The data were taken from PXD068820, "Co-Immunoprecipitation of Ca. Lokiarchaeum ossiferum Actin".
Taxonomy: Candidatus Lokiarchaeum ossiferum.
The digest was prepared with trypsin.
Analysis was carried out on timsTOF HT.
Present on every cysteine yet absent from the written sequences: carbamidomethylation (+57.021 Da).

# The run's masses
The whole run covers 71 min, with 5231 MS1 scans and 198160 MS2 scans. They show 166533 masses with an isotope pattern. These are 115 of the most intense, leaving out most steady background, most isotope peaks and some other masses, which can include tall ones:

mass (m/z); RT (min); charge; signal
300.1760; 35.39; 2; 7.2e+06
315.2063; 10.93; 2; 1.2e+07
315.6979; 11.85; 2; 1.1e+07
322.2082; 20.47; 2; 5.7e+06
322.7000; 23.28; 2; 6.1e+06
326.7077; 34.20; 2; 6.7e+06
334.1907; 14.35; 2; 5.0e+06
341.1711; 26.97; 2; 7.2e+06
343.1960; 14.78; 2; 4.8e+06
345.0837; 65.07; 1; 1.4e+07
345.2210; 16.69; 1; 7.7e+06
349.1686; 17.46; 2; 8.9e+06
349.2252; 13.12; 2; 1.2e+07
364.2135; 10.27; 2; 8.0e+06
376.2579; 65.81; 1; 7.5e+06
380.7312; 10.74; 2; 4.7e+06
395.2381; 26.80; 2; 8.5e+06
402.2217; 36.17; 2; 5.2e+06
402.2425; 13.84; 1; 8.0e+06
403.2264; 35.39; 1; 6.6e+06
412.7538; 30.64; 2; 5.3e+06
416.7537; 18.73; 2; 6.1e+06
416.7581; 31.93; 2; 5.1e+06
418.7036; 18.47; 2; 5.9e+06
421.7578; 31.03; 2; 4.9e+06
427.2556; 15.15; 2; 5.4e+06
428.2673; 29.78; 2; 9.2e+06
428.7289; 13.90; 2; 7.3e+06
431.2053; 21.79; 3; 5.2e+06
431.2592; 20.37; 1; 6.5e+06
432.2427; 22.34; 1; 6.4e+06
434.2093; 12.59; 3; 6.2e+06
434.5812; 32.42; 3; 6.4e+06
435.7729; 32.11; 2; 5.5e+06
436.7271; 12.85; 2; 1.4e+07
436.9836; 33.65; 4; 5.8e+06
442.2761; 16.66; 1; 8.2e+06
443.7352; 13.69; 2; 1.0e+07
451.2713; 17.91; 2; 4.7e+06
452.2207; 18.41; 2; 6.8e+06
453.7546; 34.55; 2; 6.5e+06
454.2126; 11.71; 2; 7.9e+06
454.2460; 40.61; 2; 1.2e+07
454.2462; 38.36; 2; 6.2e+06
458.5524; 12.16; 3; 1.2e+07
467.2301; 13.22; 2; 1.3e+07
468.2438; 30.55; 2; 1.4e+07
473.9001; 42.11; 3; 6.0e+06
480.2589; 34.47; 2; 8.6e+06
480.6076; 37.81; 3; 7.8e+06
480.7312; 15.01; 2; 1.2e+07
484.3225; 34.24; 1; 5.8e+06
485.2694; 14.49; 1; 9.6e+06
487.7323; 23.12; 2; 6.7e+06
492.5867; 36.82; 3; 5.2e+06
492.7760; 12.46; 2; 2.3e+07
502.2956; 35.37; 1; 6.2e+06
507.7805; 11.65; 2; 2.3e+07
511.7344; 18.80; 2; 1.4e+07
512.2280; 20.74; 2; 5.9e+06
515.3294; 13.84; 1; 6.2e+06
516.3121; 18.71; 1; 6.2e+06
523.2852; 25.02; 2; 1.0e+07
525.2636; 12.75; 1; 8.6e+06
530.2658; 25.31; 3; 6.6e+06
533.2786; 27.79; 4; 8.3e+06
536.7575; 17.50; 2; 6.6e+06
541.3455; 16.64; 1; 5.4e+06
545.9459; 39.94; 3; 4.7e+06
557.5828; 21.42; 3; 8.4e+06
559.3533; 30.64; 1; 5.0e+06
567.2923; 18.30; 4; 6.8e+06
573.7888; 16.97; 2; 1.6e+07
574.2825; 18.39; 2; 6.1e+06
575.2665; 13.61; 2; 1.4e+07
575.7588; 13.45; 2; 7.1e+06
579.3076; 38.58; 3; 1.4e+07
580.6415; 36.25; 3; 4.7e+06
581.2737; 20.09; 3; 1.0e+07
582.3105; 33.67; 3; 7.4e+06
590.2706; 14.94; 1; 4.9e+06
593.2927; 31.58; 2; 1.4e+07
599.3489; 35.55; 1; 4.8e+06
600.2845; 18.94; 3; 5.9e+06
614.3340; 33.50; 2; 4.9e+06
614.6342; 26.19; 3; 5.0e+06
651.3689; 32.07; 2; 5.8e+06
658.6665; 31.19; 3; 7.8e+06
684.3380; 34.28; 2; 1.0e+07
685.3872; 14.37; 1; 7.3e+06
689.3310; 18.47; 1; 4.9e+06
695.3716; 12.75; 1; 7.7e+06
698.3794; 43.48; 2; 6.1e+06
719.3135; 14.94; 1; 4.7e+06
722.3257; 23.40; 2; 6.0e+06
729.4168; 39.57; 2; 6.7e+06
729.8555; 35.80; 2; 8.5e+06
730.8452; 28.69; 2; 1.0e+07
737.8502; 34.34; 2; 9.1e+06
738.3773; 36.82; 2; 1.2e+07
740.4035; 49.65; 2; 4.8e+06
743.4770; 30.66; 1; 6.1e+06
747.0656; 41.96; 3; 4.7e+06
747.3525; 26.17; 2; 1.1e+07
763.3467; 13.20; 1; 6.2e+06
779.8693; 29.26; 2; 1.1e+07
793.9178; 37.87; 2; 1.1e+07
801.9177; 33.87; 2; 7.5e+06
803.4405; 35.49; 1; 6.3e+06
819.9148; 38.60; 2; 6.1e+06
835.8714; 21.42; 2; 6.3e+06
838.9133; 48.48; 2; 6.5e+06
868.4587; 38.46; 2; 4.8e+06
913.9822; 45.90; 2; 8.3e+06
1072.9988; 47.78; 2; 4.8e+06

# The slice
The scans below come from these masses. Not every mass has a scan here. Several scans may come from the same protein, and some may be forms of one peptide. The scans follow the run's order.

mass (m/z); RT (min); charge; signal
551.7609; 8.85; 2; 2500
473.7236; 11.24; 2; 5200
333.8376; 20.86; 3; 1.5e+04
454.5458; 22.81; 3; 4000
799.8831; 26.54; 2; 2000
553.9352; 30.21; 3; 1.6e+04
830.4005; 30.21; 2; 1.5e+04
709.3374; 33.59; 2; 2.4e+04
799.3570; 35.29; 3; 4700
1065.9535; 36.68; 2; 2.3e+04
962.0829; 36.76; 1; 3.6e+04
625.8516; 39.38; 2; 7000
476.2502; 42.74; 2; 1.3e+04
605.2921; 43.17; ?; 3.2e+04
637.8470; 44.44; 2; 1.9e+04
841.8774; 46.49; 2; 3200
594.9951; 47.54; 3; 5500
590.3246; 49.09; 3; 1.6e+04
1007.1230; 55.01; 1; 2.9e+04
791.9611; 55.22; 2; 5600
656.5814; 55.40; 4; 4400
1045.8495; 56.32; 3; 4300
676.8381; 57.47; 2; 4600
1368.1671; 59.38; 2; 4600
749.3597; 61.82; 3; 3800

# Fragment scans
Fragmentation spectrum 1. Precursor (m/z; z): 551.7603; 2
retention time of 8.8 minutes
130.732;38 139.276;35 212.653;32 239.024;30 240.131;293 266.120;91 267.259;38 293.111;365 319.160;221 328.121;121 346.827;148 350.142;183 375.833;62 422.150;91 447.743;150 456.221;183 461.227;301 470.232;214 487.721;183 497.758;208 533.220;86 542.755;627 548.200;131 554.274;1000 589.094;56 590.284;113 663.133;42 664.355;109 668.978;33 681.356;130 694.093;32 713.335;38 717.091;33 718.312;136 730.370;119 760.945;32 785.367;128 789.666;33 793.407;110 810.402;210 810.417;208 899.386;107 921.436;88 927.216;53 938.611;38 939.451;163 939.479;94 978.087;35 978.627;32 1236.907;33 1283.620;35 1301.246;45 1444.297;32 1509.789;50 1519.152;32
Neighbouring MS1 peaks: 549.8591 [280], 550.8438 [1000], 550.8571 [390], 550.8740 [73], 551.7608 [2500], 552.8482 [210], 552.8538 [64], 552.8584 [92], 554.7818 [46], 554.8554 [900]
Assignment: YEEKPHDGK
Chance of being right: 99%
Alternatives: -
From: Ribonuclease Z (rnz, A0ABY6HND0)
Peaks accounted for:
542.755  p-H2O^2
293.111  b2
461.227  y8-H2O^2
319.160  y3
470.232  y8^2
810.417  y7
350.142  int PHD
456.221  y4
939.451  y8
681.356  y6
899.386  b7
422.150  b3
921.436  y8-H2O
533.220  b4-NH3

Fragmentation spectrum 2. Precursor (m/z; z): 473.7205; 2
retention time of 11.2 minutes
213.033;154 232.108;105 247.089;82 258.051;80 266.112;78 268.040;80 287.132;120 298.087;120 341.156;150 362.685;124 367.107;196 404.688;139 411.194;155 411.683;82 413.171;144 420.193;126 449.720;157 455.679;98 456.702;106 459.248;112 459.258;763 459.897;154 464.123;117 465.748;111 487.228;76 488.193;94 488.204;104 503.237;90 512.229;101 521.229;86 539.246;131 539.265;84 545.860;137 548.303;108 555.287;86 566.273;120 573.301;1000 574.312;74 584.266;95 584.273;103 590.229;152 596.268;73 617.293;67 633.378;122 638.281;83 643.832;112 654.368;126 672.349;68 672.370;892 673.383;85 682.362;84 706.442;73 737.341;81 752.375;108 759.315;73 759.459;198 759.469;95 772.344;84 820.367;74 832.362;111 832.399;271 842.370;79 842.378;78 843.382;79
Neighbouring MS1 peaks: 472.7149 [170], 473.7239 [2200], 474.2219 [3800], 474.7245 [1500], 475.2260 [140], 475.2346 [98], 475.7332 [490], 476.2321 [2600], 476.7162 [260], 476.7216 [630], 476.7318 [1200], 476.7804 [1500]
Assignment: NCVNPQSK
Chance of being right: 95%
Alternatives: -
From: Ribosome maturation protein SDO1 (NEF87_002552, A0ABY6HV81)
Peaks accounted for:
573.301  y5
672.370  y6
459.258  y4
832.399  y7
488.193  b4
555.287  y5-H2O
247.089  a2

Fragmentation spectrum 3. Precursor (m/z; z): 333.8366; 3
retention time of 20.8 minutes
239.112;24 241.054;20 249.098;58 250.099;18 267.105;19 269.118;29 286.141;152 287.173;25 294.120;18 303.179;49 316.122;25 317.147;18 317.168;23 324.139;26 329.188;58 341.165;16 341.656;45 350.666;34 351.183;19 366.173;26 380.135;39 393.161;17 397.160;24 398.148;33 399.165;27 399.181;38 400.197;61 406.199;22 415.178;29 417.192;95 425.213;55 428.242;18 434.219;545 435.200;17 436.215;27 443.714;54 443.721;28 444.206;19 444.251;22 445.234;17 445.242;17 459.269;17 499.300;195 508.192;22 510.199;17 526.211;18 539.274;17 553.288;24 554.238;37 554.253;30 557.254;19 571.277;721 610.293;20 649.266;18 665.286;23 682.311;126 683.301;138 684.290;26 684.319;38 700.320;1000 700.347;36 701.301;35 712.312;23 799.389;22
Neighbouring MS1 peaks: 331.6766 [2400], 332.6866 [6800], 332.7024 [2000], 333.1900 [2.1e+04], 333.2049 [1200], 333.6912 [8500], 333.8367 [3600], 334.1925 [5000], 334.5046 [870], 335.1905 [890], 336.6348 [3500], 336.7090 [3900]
Assignment: LSVEHMQR
Chance of being right: 99%
Alternatives: -
From: PhzF family phenazine biosynthesis protein (NEF87_003860, A0ABY6HVL9)
Peaks accounted for:
700.320  y5
571.277  y4
434.219  y3
286.141  y4^2
682.311  y5-H2O
417.192  y3-NH3
400.197  y6^2
443.714  y7^2
303.179  y2
341.656  y5-H2O^2
350.666  y5^2
398.148  int EHM
554.253  y4-NH3
799.389  y6
526.211  int EHMQ
435.200  y7-NH3^2

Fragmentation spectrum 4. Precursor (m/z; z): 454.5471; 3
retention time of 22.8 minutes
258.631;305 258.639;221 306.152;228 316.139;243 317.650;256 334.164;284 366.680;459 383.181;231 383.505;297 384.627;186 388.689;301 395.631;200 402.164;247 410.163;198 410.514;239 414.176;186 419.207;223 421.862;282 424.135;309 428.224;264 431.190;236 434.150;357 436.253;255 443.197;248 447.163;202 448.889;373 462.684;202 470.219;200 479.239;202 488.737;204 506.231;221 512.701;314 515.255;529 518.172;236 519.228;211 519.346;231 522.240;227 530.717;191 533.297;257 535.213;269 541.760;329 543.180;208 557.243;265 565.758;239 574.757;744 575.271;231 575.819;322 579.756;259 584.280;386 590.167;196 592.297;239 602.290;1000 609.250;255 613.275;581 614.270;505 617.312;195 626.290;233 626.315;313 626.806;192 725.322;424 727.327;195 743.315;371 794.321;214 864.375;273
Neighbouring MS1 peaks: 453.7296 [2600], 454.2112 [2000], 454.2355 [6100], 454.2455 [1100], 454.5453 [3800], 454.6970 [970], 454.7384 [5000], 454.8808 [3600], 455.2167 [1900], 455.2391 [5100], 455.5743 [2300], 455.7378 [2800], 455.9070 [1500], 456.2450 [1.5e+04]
Assignment: VNHFDFSSHSGK
Chance of being right: 99%
Alternatives: -
From: Ribonuclease J (NEF87_002749, A0ABY6HSI3)
Peaks accounted for:
602.290  y6
574.757  y10^2
613.275  b5
515.255  y5
584.280  y6-H2O
743.315  b6-NH3
383.505  y10^3
864.375  y8
428.224  y4
579.756  b10^2
565.758  y10-H2O^2
506.231  y9^2

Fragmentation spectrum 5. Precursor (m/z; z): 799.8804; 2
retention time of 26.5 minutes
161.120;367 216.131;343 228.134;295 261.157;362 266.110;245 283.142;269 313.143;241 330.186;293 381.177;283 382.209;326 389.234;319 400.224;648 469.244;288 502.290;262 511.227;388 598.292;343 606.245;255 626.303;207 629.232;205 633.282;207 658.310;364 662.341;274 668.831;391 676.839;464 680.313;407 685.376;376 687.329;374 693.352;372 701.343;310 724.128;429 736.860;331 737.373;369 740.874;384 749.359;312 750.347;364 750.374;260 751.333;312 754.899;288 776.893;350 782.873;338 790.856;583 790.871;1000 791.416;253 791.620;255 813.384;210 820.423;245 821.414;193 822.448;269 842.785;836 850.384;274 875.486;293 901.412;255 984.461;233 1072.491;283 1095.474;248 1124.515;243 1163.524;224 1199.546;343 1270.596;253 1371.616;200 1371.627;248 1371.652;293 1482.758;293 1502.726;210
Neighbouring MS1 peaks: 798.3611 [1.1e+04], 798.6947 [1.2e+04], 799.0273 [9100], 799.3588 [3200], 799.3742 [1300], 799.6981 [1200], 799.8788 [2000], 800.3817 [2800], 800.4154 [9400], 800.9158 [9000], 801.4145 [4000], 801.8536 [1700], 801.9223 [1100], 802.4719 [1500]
Assignment: VQTASEYASGESIEK
Chance of being right: 99%
Alternatives: -
From: Chromosome partition protein Smc (NEF87_004195, A0ABY6HWM7)
Peaks accounted for:
790.871  p-H2O^2
400.224  b4
750.347  y14^2
598.292  b6-H2O
1199.546  y11
382.209  b4-H2O
389.234  y3
749.359  y7
228.134  b2
469.244  b5-H2O
662.341  y6
850.384  b8
1270.596  y12
1095.474  y10-NH3
1371.627  y13

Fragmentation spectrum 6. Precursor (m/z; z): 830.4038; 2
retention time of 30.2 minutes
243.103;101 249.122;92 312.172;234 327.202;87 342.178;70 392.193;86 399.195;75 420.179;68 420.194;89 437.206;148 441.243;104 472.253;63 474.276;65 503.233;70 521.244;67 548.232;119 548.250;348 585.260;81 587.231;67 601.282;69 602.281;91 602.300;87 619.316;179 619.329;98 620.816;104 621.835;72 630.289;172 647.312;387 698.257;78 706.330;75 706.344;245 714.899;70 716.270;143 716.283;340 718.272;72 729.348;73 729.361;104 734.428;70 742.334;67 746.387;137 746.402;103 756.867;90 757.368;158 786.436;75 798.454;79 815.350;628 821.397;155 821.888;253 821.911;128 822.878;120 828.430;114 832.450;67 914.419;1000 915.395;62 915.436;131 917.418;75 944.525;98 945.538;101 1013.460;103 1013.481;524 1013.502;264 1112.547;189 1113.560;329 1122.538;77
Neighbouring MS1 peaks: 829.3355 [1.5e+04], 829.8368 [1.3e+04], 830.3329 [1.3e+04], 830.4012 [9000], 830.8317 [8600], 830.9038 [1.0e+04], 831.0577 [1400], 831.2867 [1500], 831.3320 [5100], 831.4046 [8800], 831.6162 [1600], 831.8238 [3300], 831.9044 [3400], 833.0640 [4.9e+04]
Assignment: FTGNQVVVVECDHR
Chance of being right: 99%
Alternatives: -
From: PhzF family phenazine biosynthesis protein (NEF87_003860, A0ABY6HVL9)
Peaks accounted for:
914.419  y7
815.350  y6
1013.481  y8
647.312  b6
548.250  b5
716.283  y5
821.888  p-NH3^2
706.344  y12^2
1112.547  y9
630.289  b6-NH3
757.368  y13^2 M+1
821.397  p-H2O^2
746.387  b7
828.430  b8-NH3
620.816  y10^2
729.361  b7-NH3
944.525  b9
249.122  b2
756.867  y13^2
420.194  b4
327.202  int QVV
392.193  a4
342.178  int NQV
587.231  y4

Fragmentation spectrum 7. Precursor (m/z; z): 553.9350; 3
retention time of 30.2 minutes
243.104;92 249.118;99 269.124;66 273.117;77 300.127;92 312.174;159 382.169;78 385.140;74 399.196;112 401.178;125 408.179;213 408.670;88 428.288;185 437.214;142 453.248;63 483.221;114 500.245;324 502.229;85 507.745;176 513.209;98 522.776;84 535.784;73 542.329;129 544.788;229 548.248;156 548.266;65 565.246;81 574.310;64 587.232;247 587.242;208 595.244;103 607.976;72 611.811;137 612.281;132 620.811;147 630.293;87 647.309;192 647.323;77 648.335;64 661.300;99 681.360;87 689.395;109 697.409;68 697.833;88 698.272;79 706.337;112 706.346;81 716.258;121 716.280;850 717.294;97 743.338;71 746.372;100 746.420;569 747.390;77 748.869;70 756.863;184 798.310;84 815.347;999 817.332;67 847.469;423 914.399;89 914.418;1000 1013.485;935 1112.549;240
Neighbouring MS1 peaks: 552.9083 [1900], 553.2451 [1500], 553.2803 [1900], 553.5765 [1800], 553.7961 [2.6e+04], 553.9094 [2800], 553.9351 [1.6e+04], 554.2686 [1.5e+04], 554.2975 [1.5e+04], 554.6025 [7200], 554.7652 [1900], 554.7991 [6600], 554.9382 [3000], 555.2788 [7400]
The same neutral mass as scan 6, at another charge and at about the same time. The peaks in common include that scan's y5, y6, y7, y8, y9, y10^2, y12^2 and y13^2.
Assignment: FTGNQVVVVECDHR
Chance of being right: 99%
Alternatives: -
From: PhzF family phenazine biosynthesis protein (NEF87_003860, A0ABY6HVL9)
Peaks accounted for:
914.418  y7
815.347  y6
1013.485  y8
716.280  y5
587.232  y4
1112.549  y9
408.179  y6^2
647.309  b6
756.863  y13^2
312.174  y2
548.248  b5
620.811  y10^2
611.811  y10-H2O^2
401.178  int TGNQ
399.196  int GNQV
706.337  y12^2
746.372  b7
697.833  y12-NH3^2
630.293  b6-NH3
798.310  y6-NH3
698.272  y5-H2O
273.117  int TGN
743.338  b13^2
548.266  p-NH3^3

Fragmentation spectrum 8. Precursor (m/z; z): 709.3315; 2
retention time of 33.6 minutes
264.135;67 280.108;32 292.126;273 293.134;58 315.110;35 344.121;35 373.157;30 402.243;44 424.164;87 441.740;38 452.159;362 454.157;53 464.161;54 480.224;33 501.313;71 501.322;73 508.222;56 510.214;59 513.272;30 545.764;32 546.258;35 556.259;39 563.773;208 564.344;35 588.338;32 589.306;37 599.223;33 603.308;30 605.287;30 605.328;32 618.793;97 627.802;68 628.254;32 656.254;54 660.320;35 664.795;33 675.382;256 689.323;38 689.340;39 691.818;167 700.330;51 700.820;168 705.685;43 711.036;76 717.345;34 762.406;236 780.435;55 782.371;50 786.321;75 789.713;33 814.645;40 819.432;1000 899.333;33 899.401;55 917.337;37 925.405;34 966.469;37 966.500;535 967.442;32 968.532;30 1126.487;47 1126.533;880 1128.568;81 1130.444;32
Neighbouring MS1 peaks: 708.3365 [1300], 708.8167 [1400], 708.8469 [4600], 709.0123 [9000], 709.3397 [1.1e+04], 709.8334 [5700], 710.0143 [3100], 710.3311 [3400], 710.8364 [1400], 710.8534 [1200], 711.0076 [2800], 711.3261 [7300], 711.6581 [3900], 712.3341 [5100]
Assignment: YQCFGSSSVNIR
Chance of being right: 99%
Alternatives: -
From: PhzF family phenazine biosynthesis protein (NEF87_003860, A0ABY6HVL9)
Peaks accounted for:
819.432  y8
1126.533  y10
966.500  y9
452.159  b3
292.126  b2
675.382  y6
762.406  y7
563.773  y10^2
700.820  p-NH3^2
618.793  y11-H2O^2
424.164  a3
501.313  y4
627.802  y11^2
264.135  a2
656.254  b5
700.330  p-H2O^2
402.243  y3
917.337  b8
599.223  b4
899.333  b8-H2O
628.254  a5
1130.444  b10
588.338  y5

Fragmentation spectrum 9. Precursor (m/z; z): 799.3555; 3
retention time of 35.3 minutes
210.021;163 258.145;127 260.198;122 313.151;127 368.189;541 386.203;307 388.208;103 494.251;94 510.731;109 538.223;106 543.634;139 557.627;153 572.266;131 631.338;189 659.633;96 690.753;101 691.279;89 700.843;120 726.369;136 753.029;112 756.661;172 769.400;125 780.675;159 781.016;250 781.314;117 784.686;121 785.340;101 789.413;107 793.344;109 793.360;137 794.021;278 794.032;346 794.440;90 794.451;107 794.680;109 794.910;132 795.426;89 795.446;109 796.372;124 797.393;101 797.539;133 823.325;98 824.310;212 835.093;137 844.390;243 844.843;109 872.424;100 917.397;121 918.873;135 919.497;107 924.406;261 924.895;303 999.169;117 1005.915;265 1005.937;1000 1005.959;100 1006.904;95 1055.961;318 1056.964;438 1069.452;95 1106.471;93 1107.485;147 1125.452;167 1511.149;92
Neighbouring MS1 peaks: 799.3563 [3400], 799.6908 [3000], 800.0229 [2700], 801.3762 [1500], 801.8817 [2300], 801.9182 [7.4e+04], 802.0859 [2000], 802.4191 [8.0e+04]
Assignment: GAGTVYCDGDSCHVVEESNVLK
Chance of being right: 90%
Alternatives: -
From: ribonucleoside-triphosphate reductase (thioredoxin) (NEF87_002930, A0ABY6HT05)
Peaks accounted for:
1005.937  y17^2
368.189  b5-H2O
386.203  b5
924.406  y16^2
844.390  y15^2
824.310  b8
918.873  b17^2
258.145  int GTV
260.198  y2
700.843  y12^2
793.344  p-H2O^3
690.753  b13^2
691.279  b7-H2O

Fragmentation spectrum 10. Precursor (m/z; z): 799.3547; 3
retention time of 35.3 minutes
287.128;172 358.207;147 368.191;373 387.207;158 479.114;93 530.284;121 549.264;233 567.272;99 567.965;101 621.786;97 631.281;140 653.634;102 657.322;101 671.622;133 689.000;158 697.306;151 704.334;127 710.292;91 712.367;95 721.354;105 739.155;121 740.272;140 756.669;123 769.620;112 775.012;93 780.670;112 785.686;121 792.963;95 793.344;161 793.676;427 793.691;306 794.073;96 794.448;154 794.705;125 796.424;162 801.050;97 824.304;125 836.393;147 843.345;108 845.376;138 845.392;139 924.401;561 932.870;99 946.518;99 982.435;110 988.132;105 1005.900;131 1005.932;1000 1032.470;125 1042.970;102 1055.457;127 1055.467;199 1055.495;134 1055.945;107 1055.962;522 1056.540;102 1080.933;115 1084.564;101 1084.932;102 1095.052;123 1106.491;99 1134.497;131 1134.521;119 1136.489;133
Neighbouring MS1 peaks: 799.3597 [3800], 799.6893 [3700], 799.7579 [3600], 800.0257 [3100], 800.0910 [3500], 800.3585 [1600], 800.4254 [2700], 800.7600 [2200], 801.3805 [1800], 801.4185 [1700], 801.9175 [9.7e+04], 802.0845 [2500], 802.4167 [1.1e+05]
Assignment: GAGTVYCDGDSCHVVEESNVLK
Chance of being right: 90%
Alternatives: -
From: ribonucleoside-triphosphate reductase (thioredoxin) (NEF87_002930, A0ABY6HT05)
Peaks accounted for:
1005.932  y17^2
924.401  y16^2
793.676  p-NH3^3
368.191  b5-H2O
549.264  b6
1055.467  y18^2
793.344  p-H2O^3
740.272  b14^2
1134.497  y20^2
756.669  y20^3
657.322  y11^2

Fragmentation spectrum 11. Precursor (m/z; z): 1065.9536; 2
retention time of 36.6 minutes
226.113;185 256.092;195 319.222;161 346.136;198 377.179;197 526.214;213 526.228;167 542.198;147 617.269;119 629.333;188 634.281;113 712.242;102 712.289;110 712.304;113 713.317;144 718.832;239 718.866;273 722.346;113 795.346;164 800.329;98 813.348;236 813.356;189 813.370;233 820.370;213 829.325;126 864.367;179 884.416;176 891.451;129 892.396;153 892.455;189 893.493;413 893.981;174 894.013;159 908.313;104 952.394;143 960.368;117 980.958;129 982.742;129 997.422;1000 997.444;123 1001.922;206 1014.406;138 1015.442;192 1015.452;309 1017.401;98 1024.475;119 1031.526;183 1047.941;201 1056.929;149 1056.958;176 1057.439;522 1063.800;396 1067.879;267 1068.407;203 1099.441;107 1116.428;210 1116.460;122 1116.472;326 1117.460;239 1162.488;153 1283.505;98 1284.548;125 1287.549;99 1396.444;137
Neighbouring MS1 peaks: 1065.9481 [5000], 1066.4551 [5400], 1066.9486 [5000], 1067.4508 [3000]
Assignment: unidentified

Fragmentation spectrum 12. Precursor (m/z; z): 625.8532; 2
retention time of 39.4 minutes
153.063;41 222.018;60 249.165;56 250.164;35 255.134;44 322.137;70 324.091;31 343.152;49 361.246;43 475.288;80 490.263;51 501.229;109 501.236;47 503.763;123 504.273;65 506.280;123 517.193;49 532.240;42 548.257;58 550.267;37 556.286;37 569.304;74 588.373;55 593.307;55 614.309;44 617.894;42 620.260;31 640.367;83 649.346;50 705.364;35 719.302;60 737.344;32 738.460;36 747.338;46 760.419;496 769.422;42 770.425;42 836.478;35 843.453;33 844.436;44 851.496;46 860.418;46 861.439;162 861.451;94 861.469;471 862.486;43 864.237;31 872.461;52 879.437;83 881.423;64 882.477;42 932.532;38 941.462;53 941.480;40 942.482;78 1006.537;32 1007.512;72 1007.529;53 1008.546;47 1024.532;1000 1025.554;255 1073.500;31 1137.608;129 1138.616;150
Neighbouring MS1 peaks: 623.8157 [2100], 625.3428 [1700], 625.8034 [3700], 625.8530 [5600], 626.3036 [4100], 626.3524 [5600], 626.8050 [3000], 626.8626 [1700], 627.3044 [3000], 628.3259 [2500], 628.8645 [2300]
Assignment: ILYTGDINTIK
Chance of being right: 99%
Alternatives: -
From: Ribonuclease J (NEF87_002749, A0ABY6HSI3)
Peaks accounted for:
1024.532  y9
760.419  y7
861.469  y8
1138.616  y10 M+1
1137.608  y10
503.763  y9-H2O^2
475.288  y4
569.304  y10^2
1007.512  y9-NH3
322.137  int YTG
588.373  y5
872.461  b8-H2O
844.436  y8-NH3
361.246  y3
843.453  y8-H2O

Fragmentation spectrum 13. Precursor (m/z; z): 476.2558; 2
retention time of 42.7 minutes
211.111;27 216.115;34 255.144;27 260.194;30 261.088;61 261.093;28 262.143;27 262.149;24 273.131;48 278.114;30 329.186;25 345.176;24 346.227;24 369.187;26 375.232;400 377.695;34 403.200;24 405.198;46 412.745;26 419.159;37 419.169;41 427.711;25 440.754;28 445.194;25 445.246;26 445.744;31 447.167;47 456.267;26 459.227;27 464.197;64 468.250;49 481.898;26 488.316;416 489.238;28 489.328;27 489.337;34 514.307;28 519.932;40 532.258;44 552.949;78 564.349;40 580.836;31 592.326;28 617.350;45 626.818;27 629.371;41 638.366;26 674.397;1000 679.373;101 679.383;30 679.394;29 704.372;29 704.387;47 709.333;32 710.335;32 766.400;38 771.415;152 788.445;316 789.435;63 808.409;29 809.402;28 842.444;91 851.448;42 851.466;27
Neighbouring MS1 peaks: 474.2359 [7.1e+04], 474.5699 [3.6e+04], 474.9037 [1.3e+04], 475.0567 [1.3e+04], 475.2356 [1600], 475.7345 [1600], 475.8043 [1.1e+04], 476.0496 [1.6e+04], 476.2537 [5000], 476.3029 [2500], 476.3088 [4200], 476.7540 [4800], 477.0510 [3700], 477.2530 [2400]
Assignment: YNWLISR
Chance of being right: 99%
Alternatives: -
From: PhzF family phenazine biosynthesis protein (NEF87_003860, A0ABY6HVL9)
Peaks accounted for:
674.397  y5
488.316  y4
375.232  y3
788.445  y6
771.415  y6-NH3
464.197  b3
261.088  b2-NH3
447.167  b3-NH3
278.114  b2
329.186  y5-NH3^2
262.149  y2

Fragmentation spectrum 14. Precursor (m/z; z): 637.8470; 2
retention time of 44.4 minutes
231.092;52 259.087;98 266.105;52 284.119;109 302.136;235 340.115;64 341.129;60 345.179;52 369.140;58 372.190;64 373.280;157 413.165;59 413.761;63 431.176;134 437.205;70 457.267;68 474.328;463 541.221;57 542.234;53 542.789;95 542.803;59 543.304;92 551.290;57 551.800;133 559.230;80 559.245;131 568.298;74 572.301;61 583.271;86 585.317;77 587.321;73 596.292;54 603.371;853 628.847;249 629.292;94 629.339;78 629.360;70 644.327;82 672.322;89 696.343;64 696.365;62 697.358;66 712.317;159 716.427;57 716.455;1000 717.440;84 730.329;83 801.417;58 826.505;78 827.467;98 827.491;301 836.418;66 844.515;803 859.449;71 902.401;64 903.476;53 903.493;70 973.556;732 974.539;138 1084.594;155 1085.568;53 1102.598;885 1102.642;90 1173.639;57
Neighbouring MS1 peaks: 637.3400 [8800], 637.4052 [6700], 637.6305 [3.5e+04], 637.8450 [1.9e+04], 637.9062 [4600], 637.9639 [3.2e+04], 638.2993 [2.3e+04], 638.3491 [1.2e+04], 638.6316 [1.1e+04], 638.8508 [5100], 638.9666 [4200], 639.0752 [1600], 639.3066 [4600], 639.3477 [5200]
Assignment: TAEEQIETILK
Chance of being right: 99%
Alternatives: -
From: Ribosome maturation protein SDO1 (NEF87_002552, A0ABY6HV81)
Peaks accounted for:
716.455  y6
1102.598  y9
603.371  y5
844.515  y7
973.556  y8
474.328  y4
827.491  y7-NH3
628.847  p-H2O^2
302.136  b3
373.280  y3
1084.594  y9-H2O
431.176  b4
551.800  y9^2
284.119  b3-H2O
672.322  b6
644.327  a6
559.230  b5
826.505  y7-H2O
629.339  p-NH3^2
587.321  y10^2
457.267  int IETI
902.401  b8
413.761  y7-H2O^2
542.803  y9-H2O^2
413.165  b4-H2O
541.221  b5-H2O
1173.639  y10
1085.568  y9-NH3

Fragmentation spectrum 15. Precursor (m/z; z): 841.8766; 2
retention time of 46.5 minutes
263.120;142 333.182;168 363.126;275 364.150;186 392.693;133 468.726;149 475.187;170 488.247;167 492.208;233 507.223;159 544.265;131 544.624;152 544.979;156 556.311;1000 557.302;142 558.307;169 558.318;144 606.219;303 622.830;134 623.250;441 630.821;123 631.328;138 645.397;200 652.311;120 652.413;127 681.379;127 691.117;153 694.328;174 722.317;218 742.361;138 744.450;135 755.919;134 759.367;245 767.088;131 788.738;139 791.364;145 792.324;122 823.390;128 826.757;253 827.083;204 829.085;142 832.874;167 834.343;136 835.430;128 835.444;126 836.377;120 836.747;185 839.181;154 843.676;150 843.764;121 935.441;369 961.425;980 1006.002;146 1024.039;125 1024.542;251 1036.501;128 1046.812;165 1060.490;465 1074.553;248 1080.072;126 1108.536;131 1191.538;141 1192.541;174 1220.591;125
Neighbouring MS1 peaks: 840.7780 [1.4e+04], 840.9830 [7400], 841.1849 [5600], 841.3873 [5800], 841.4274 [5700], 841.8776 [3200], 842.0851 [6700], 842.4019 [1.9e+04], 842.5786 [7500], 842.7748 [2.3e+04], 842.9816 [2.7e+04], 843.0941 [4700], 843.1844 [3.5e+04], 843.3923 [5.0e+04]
Assignment: TNFEMVSDPEEAWK
Chance of being right: 90%
Alternatives: -
From: Ribosome maturation protein SDO1 (NEF87_002552, A0ABY6HV81)
Peaks accounted for:
961.425  y8
1060.490  y9
623.250  b5
606.219  b5-NH3
759.367  y6
492.208  b4
722.317  b6
1192.541  y10 M+1
475.187  b4-NH3
832.874  p-H2O^2
507.223  int FEMV
1191.538  y10
792.324  b7-NH3

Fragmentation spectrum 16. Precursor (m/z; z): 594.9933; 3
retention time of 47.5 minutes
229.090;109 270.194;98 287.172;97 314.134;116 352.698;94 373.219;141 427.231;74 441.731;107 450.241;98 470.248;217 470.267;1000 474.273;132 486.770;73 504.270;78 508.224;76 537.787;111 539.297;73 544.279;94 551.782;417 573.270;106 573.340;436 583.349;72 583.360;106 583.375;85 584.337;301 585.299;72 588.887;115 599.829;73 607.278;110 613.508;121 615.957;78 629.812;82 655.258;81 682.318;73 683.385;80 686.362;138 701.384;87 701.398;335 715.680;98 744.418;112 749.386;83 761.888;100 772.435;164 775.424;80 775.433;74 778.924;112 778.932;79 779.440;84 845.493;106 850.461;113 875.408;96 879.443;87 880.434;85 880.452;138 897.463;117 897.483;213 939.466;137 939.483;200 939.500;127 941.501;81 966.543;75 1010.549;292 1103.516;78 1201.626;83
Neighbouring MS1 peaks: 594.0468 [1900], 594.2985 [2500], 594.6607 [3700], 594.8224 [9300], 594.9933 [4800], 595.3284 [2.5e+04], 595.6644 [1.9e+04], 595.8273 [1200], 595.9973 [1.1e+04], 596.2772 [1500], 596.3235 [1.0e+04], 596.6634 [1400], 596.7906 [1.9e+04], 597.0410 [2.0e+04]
Assignment: KIDNLPESIAQVEGLR with an M+1 precursor
Chance of being right: 90%
Alternatives: -
From: ribonucleoside-triphosphate reductase (thioredoxin) (NEF87_002930, A0ABY6HT05)
Peaks accounted for:
573.340  y5
701.398  y6
584.337  b5
1010.549  b9
772.435  y7
880.452  b8-H2O M+1
474.273  y4
897.463  b8
314.134  int PES
761.888  y14-H2O^2
270.194  y2-H2O
287.172  y5^2
879.443  b8-H2O
880.434  b8-NH3
683.385  y6-H2O
486.770  y9^2
599.829  y11^2

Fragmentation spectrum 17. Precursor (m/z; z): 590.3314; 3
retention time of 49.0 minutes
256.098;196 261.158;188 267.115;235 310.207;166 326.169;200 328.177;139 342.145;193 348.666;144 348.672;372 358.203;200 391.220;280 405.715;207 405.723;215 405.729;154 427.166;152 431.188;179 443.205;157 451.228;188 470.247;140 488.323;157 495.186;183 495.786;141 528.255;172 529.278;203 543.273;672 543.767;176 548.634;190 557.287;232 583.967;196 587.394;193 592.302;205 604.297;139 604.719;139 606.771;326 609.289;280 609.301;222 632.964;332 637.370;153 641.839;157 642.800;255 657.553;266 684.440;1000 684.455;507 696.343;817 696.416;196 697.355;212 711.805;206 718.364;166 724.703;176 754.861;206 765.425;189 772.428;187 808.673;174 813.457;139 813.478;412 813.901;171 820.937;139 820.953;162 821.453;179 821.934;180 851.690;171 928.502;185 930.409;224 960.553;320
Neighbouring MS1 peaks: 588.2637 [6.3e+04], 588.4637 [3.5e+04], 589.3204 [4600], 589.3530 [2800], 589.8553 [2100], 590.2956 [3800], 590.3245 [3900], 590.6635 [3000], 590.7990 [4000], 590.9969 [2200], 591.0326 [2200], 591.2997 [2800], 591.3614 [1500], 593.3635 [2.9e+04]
Assignment: KPEFGHIFEPVLLSR
Chance of being right: 99%
Alternatives: -
From: PhzF family phenazine biosynthesis protein (NEF87_003860, A0ABY6HVL9)
Peaks accounted for:
684.440  y6
696.343  b6
543.273  b9^2
813.478  y7
348.672  b6^2
960.553  y8
326.169  int EPV
358.203  y3-NH3
587.394  y5
772.428  y13^2
488.323  y4
470.247  b8-NH3^2
820.937  y14^2

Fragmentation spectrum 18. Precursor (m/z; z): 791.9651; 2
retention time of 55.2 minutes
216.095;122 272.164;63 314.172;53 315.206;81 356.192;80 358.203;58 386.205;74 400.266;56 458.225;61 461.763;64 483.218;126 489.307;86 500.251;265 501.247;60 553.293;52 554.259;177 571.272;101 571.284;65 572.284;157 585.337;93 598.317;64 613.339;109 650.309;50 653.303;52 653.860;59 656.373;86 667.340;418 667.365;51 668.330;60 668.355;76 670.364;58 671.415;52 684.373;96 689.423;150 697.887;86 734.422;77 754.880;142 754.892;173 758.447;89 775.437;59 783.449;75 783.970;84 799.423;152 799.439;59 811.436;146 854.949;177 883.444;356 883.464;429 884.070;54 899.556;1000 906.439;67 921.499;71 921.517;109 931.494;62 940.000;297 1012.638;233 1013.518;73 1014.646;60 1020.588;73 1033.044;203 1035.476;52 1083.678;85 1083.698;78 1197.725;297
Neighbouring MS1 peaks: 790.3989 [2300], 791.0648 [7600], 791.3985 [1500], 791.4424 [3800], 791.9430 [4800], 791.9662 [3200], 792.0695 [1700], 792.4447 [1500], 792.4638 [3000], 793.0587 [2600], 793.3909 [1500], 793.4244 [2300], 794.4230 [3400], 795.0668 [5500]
Assignment: NTGINALPLSITQLK
Chance of being right: 99%
Alternatives: -
From: ribonucleoside-triphosphate reductase (thioredoxin) (NEF87_002930, A0ABY6HT05)
Peaks accounted for:
899.556  y8
667.340  b7-NH3
1197.725  y11
500.251  b5
1012.638  y9
554.259  b6-NH3
689.423  y6
483.218  b5-NH3
216.095  b2
684.373  b7
489.307  y4
656.373  a7
1083.678  y10
356.192  int GINA
783.449  p-NH3^2
386.205  b4
571.284  b6
272.164  int TGI
671.415  y6-H2O

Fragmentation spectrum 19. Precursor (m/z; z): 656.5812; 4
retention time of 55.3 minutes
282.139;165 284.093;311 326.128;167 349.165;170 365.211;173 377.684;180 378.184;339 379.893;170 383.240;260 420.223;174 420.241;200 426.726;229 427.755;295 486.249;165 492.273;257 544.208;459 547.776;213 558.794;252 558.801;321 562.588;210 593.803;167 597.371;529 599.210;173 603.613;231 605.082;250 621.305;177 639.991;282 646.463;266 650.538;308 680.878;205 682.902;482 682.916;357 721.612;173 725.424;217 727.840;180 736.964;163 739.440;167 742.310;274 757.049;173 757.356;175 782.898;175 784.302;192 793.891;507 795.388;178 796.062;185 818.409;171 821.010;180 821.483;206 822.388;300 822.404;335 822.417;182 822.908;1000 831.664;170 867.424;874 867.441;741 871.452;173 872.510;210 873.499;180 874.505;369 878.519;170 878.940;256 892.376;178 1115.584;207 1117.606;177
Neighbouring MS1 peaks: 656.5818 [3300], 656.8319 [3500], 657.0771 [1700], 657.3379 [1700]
Assignment: YHDAGLPLIGDDLQDQFGATIVHK
Chance of being right: 90%
Alternatives: -
From: Myo-inositol-1-phosphate synthase GAPDH-like domain-containing protein (NEF87_000715, A0ABY6HLP1)
Peaks accounted for:
867.424  b16-H2O^2
867.441  b8
597.371  y5
793.891  y14^2
544.208  b5
822.404  y15^2
427.755  y8-H2O^2
383.240  y3
492.273  y9-NH3^2
878.940  y16^2
725.424  y7
872.510  y8
1115.584  y10
377.684  b7^2

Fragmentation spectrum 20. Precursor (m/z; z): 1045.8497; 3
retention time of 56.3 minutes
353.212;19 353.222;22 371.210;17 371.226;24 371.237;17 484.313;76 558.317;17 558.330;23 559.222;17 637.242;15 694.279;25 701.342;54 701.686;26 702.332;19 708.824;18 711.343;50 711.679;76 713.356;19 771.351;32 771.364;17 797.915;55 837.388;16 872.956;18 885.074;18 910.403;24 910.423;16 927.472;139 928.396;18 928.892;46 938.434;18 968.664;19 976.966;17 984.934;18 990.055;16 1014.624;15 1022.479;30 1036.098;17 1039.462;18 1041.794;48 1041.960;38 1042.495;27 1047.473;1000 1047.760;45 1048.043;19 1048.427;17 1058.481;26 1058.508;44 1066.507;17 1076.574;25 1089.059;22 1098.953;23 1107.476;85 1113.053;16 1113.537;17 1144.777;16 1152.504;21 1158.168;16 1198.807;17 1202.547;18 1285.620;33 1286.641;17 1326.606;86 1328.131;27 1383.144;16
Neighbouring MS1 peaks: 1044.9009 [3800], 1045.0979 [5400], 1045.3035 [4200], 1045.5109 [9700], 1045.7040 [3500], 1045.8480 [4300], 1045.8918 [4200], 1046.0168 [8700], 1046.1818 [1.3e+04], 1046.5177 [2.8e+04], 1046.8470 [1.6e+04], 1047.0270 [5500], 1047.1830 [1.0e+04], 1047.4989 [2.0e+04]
Assignment: GISLLPLSEHGYQQAPYEEITQEEFEK
Chance of being right: 60%
Alternatives: -
From: ribonucleoside-triphosphate reductase (thioredoxin) (NEF87_002930, A0ABY6HT05), if the peptide is right
Peaks accounted for:
1326.606  y22^2
484.313  b5
797.915  b15^2
771.351  y12^2
371.226  b4
353.222  b4-H2O
1113.537  b20^2
910.423  y7
1383.144  y23^2

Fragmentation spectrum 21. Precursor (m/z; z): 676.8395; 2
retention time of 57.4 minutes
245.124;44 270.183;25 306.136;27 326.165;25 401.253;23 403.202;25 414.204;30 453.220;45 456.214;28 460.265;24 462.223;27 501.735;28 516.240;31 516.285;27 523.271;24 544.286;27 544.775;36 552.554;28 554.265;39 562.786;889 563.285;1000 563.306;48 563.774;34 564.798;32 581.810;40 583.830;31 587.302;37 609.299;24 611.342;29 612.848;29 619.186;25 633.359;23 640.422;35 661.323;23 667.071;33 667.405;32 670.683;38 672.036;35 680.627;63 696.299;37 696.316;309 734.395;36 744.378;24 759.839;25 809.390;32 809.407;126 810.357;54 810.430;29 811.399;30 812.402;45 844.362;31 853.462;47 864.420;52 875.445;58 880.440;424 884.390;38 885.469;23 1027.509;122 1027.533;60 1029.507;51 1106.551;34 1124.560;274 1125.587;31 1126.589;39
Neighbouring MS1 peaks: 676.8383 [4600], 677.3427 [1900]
Assignment: DIPFALSFAEDK
Chance of being right: 99%
Alternatives: -
From: ribonucleoside-triphosphate reductase (thioredoxin) (NEF87_002930, A0ABY6HT05)
Peaks accounted for:
563.285  y10^2 M+1
562.786  y10^2
880.440  y8
696.316  y6
1124.560  y10
809.407  y7
1027.509  y9
554.265  y10-NH3^2
1106.551  y10-H2O
462.223  y4
516.285  a5
544.286  b5
326.165  b3
609.299  y5
744.378  b7

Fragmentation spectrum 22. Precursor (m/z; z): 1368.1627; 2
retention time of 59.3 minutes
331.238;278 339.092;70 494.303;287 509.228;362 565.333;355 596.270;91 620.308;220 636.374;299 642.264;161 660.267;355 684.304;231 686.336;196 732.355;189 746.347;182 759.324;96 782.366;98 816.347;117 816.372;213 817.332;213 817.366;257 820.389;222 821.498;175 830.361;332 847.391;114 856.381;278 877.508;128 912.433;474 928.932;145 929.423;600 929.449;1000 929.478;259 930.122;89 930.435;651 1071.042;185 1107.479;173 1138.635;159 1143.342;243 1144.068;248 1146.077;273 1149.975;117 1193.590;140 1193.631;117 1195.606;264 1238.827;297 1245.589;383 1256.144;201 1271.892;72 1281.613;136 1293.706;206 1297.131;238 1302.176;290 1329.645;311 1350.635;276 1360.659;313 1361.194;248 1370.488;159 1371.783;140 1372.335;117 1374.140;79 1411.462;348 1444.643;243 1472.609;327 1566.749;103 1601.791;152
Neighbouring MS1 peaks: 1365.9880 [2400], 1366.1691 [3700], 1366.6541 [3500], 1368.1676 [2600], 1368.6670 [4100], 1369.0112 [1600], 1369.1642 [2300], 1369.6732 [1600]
Assignment: VFSDFYGIPEDTATGSGNGALAAYLAK
Chance of being right: 90%
Alternatives: -
From: PhzF family phenazine biosynthesis protein (NEF87_003860, A0ABY6HVL9)
Peaks accounted for:
929.449  b8
565.333  y5
636.374  y6
494.303  y4
331.238  y3
1144.068  y23^2
877.508  y9
816.347  b7
759.324  b6
596.270  b5

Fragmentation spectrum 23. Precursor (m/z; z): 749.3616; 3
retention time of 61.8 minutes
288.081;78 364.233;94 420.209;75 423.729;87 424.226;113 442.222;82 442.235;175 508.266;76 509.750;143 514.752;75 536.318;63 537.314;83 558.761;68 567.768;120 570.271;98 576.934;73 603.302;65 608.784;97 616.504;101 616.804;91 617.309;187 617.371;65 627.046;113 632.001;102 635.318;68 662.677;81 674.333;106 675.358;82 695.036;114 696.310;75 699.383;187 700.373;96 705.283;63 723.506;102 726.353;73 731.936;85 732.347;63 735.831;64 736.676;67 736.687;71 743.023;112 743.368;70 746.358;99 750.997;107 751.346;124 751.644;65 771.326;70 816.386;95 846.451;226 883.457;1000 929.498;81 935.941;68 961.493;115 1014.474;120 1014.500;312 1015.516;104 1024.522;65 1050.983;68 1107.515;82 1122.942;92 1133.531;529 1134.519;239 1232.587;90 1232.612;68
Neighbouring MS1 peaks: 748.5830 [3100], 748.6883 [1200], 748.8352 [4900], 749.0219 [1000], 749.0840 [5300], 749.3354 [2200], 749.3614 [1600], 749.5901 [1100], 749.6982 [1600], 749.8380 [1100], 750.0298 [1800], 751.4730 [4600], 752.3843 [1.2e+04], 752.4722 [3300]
Assignment: HLITAYFDGDVMPIYDFTK
Chance of being right: 99%
Alternatives: -
From: ribonucleoside-triphosphate reductase (thioredoxin) (NEF87_002930, A0ABY6HT05)
Peaks accounted for:
883.457  y7
1133.531  b10
1014.500  y8
846.451  b7
699.383  b6
442.235  y7^2
509.750  b9^2
961.493  b8
364.233  b3
616.804  b11^2
1232.587  b11
423.729  b7^2
288.081  int DGD
743.368  p-H2O^3
536.318  b5

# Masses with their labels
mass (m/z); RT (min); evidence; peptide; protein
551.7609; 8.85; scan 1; YEEKPHDGK; rnz
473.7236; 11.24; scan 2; NCVNPQSK; Ribosome maturation protein SDO1 (A0ABY6HV81)
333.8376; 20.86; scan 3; LSVEHMQR; PhzF family phenazine biosynthesis protein (A0ABY6HVL9)
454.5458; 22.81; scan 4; VNHFDFSSHSGK; Ribonuclease J (A0ABY6HSI3)
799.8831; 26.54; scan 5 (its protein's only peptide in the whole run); VQTASEYASGESIEK; Chromosome partition protein Smc (A0ABY6HWM7) (rests on one peptide)
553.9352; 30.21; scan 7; FTGNQVVVVECDHR; PhzF family phenazine biosynthesis protein (A0ABY6HVL9)
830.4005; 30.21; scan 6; FTGNQVVVVECDHR; PhzF family phenazine biosynthesis protein (A0ABY6HVL9)
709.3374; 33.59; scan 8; YQCFGSSSVNIR; PhzF family phenazine biosynthesis protein (A0ABY6HVL9)
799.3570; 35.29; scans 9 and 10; GAGTVYCDGDSCHVVEESNVLK; ribonucleoside-triphosphate reductase (thioredoxin) (A0ABY6HT05)
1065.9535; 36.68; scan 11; unknown; -
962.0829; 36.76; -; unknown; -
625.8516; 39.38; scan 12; ILYTGDINTIK; Ribonuclease J (A0ABY6HSI3)
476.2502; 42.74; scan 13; YNWLISR; PhzF family phenazine biosynthesis protein (A0ABY6HVL9)
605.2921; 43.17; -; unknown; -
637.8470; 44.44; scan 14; TAEEQIETILK; Ribosome maturation protein SDO1 (A0ABY6HV81)
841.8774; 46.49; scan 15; TNFEMVSDPEEAWK; Ribosome maturation protein SDO1 (A0ABY6HV81)
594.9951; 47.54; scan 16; KIDNLPESIAQVEGLR with an M+1 precursor; ribonucleoside-triphosphate reductase (thioredoxin) (A0ABY6HT05)
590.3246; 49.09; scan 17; KPEFGHIFEPVLLSR; PhzF family phenazine biosynthesis protein (A0ABY6HVL9)
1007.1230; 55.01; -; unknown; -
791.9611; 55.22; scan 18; NTGINALPLSITQLK; ribonucleoside-triphosphate reductase (thioredoxin) (A0ABY6HT05)
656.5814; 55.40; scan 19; YHDAGLPLIGDDLQDQFGATIVHK; Myo-inositol-1-phosphate synthase GAPDH-like domain-containing protein (A0ABY6HLP1)
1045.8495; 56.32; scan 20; GISLLPLSEHGYQQAPYEEITQEEFEK (uncertain); ribonucleoside-triphosphate reductase (thioredoxin) (A0ABY6HT05), if the peptide is right
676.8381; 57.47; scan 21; DIPFALSFAEDK; ribonucleoside-triphosphate reductase (thioredoxin) (A0ABY6HT05)
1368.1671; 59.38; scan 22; VFSDFYGIPEDTATGSGNGALAAYLAK; PhzF family phenazine biosynthesis protein (A0ABY6HVL9)
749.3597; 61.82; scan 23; HLITAYFDGDVMPIYDFTK; ribonucleoside-triphosphate reductase (thioredoxin) (A0ABY6HT05)

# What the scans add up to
- Scans 2, 14 and 15: 3 peptides of Ribosome maturation protein SDO1 (NEF87_002552, A0ABY6HV81). These scans cover residues 27-40, 142-149 and 173-183 of its 264 residues.
- Scans 3, 6, 7, 8, 13, 17 and 22: 6 peptides of PhzF family phenazine biosynthesis protein (NEF87_003860, A0ABY6HVL9). These scans cover residues 20-41, 139-153, 198-204 and 228-266 of its 307 residues.
- Scans 4 and 12: 2 peptides of Ribonuclease J (NEF87_002749, A0ABY6HSI3). These scans cover residues 158-168 and 366-377 of its 430 residues.
- Scans 9, 10, 16, 18, 21 and 23: 5 peptides of ribonucleoside-triphosphate reductase (thioredoxin) (NEF87_002930, A0ABY6HT05). These scans cover residues 290-308, 680-691, 737-758, 797-812 and 818-832 of its 868 residues. Scan 20 may belong here too.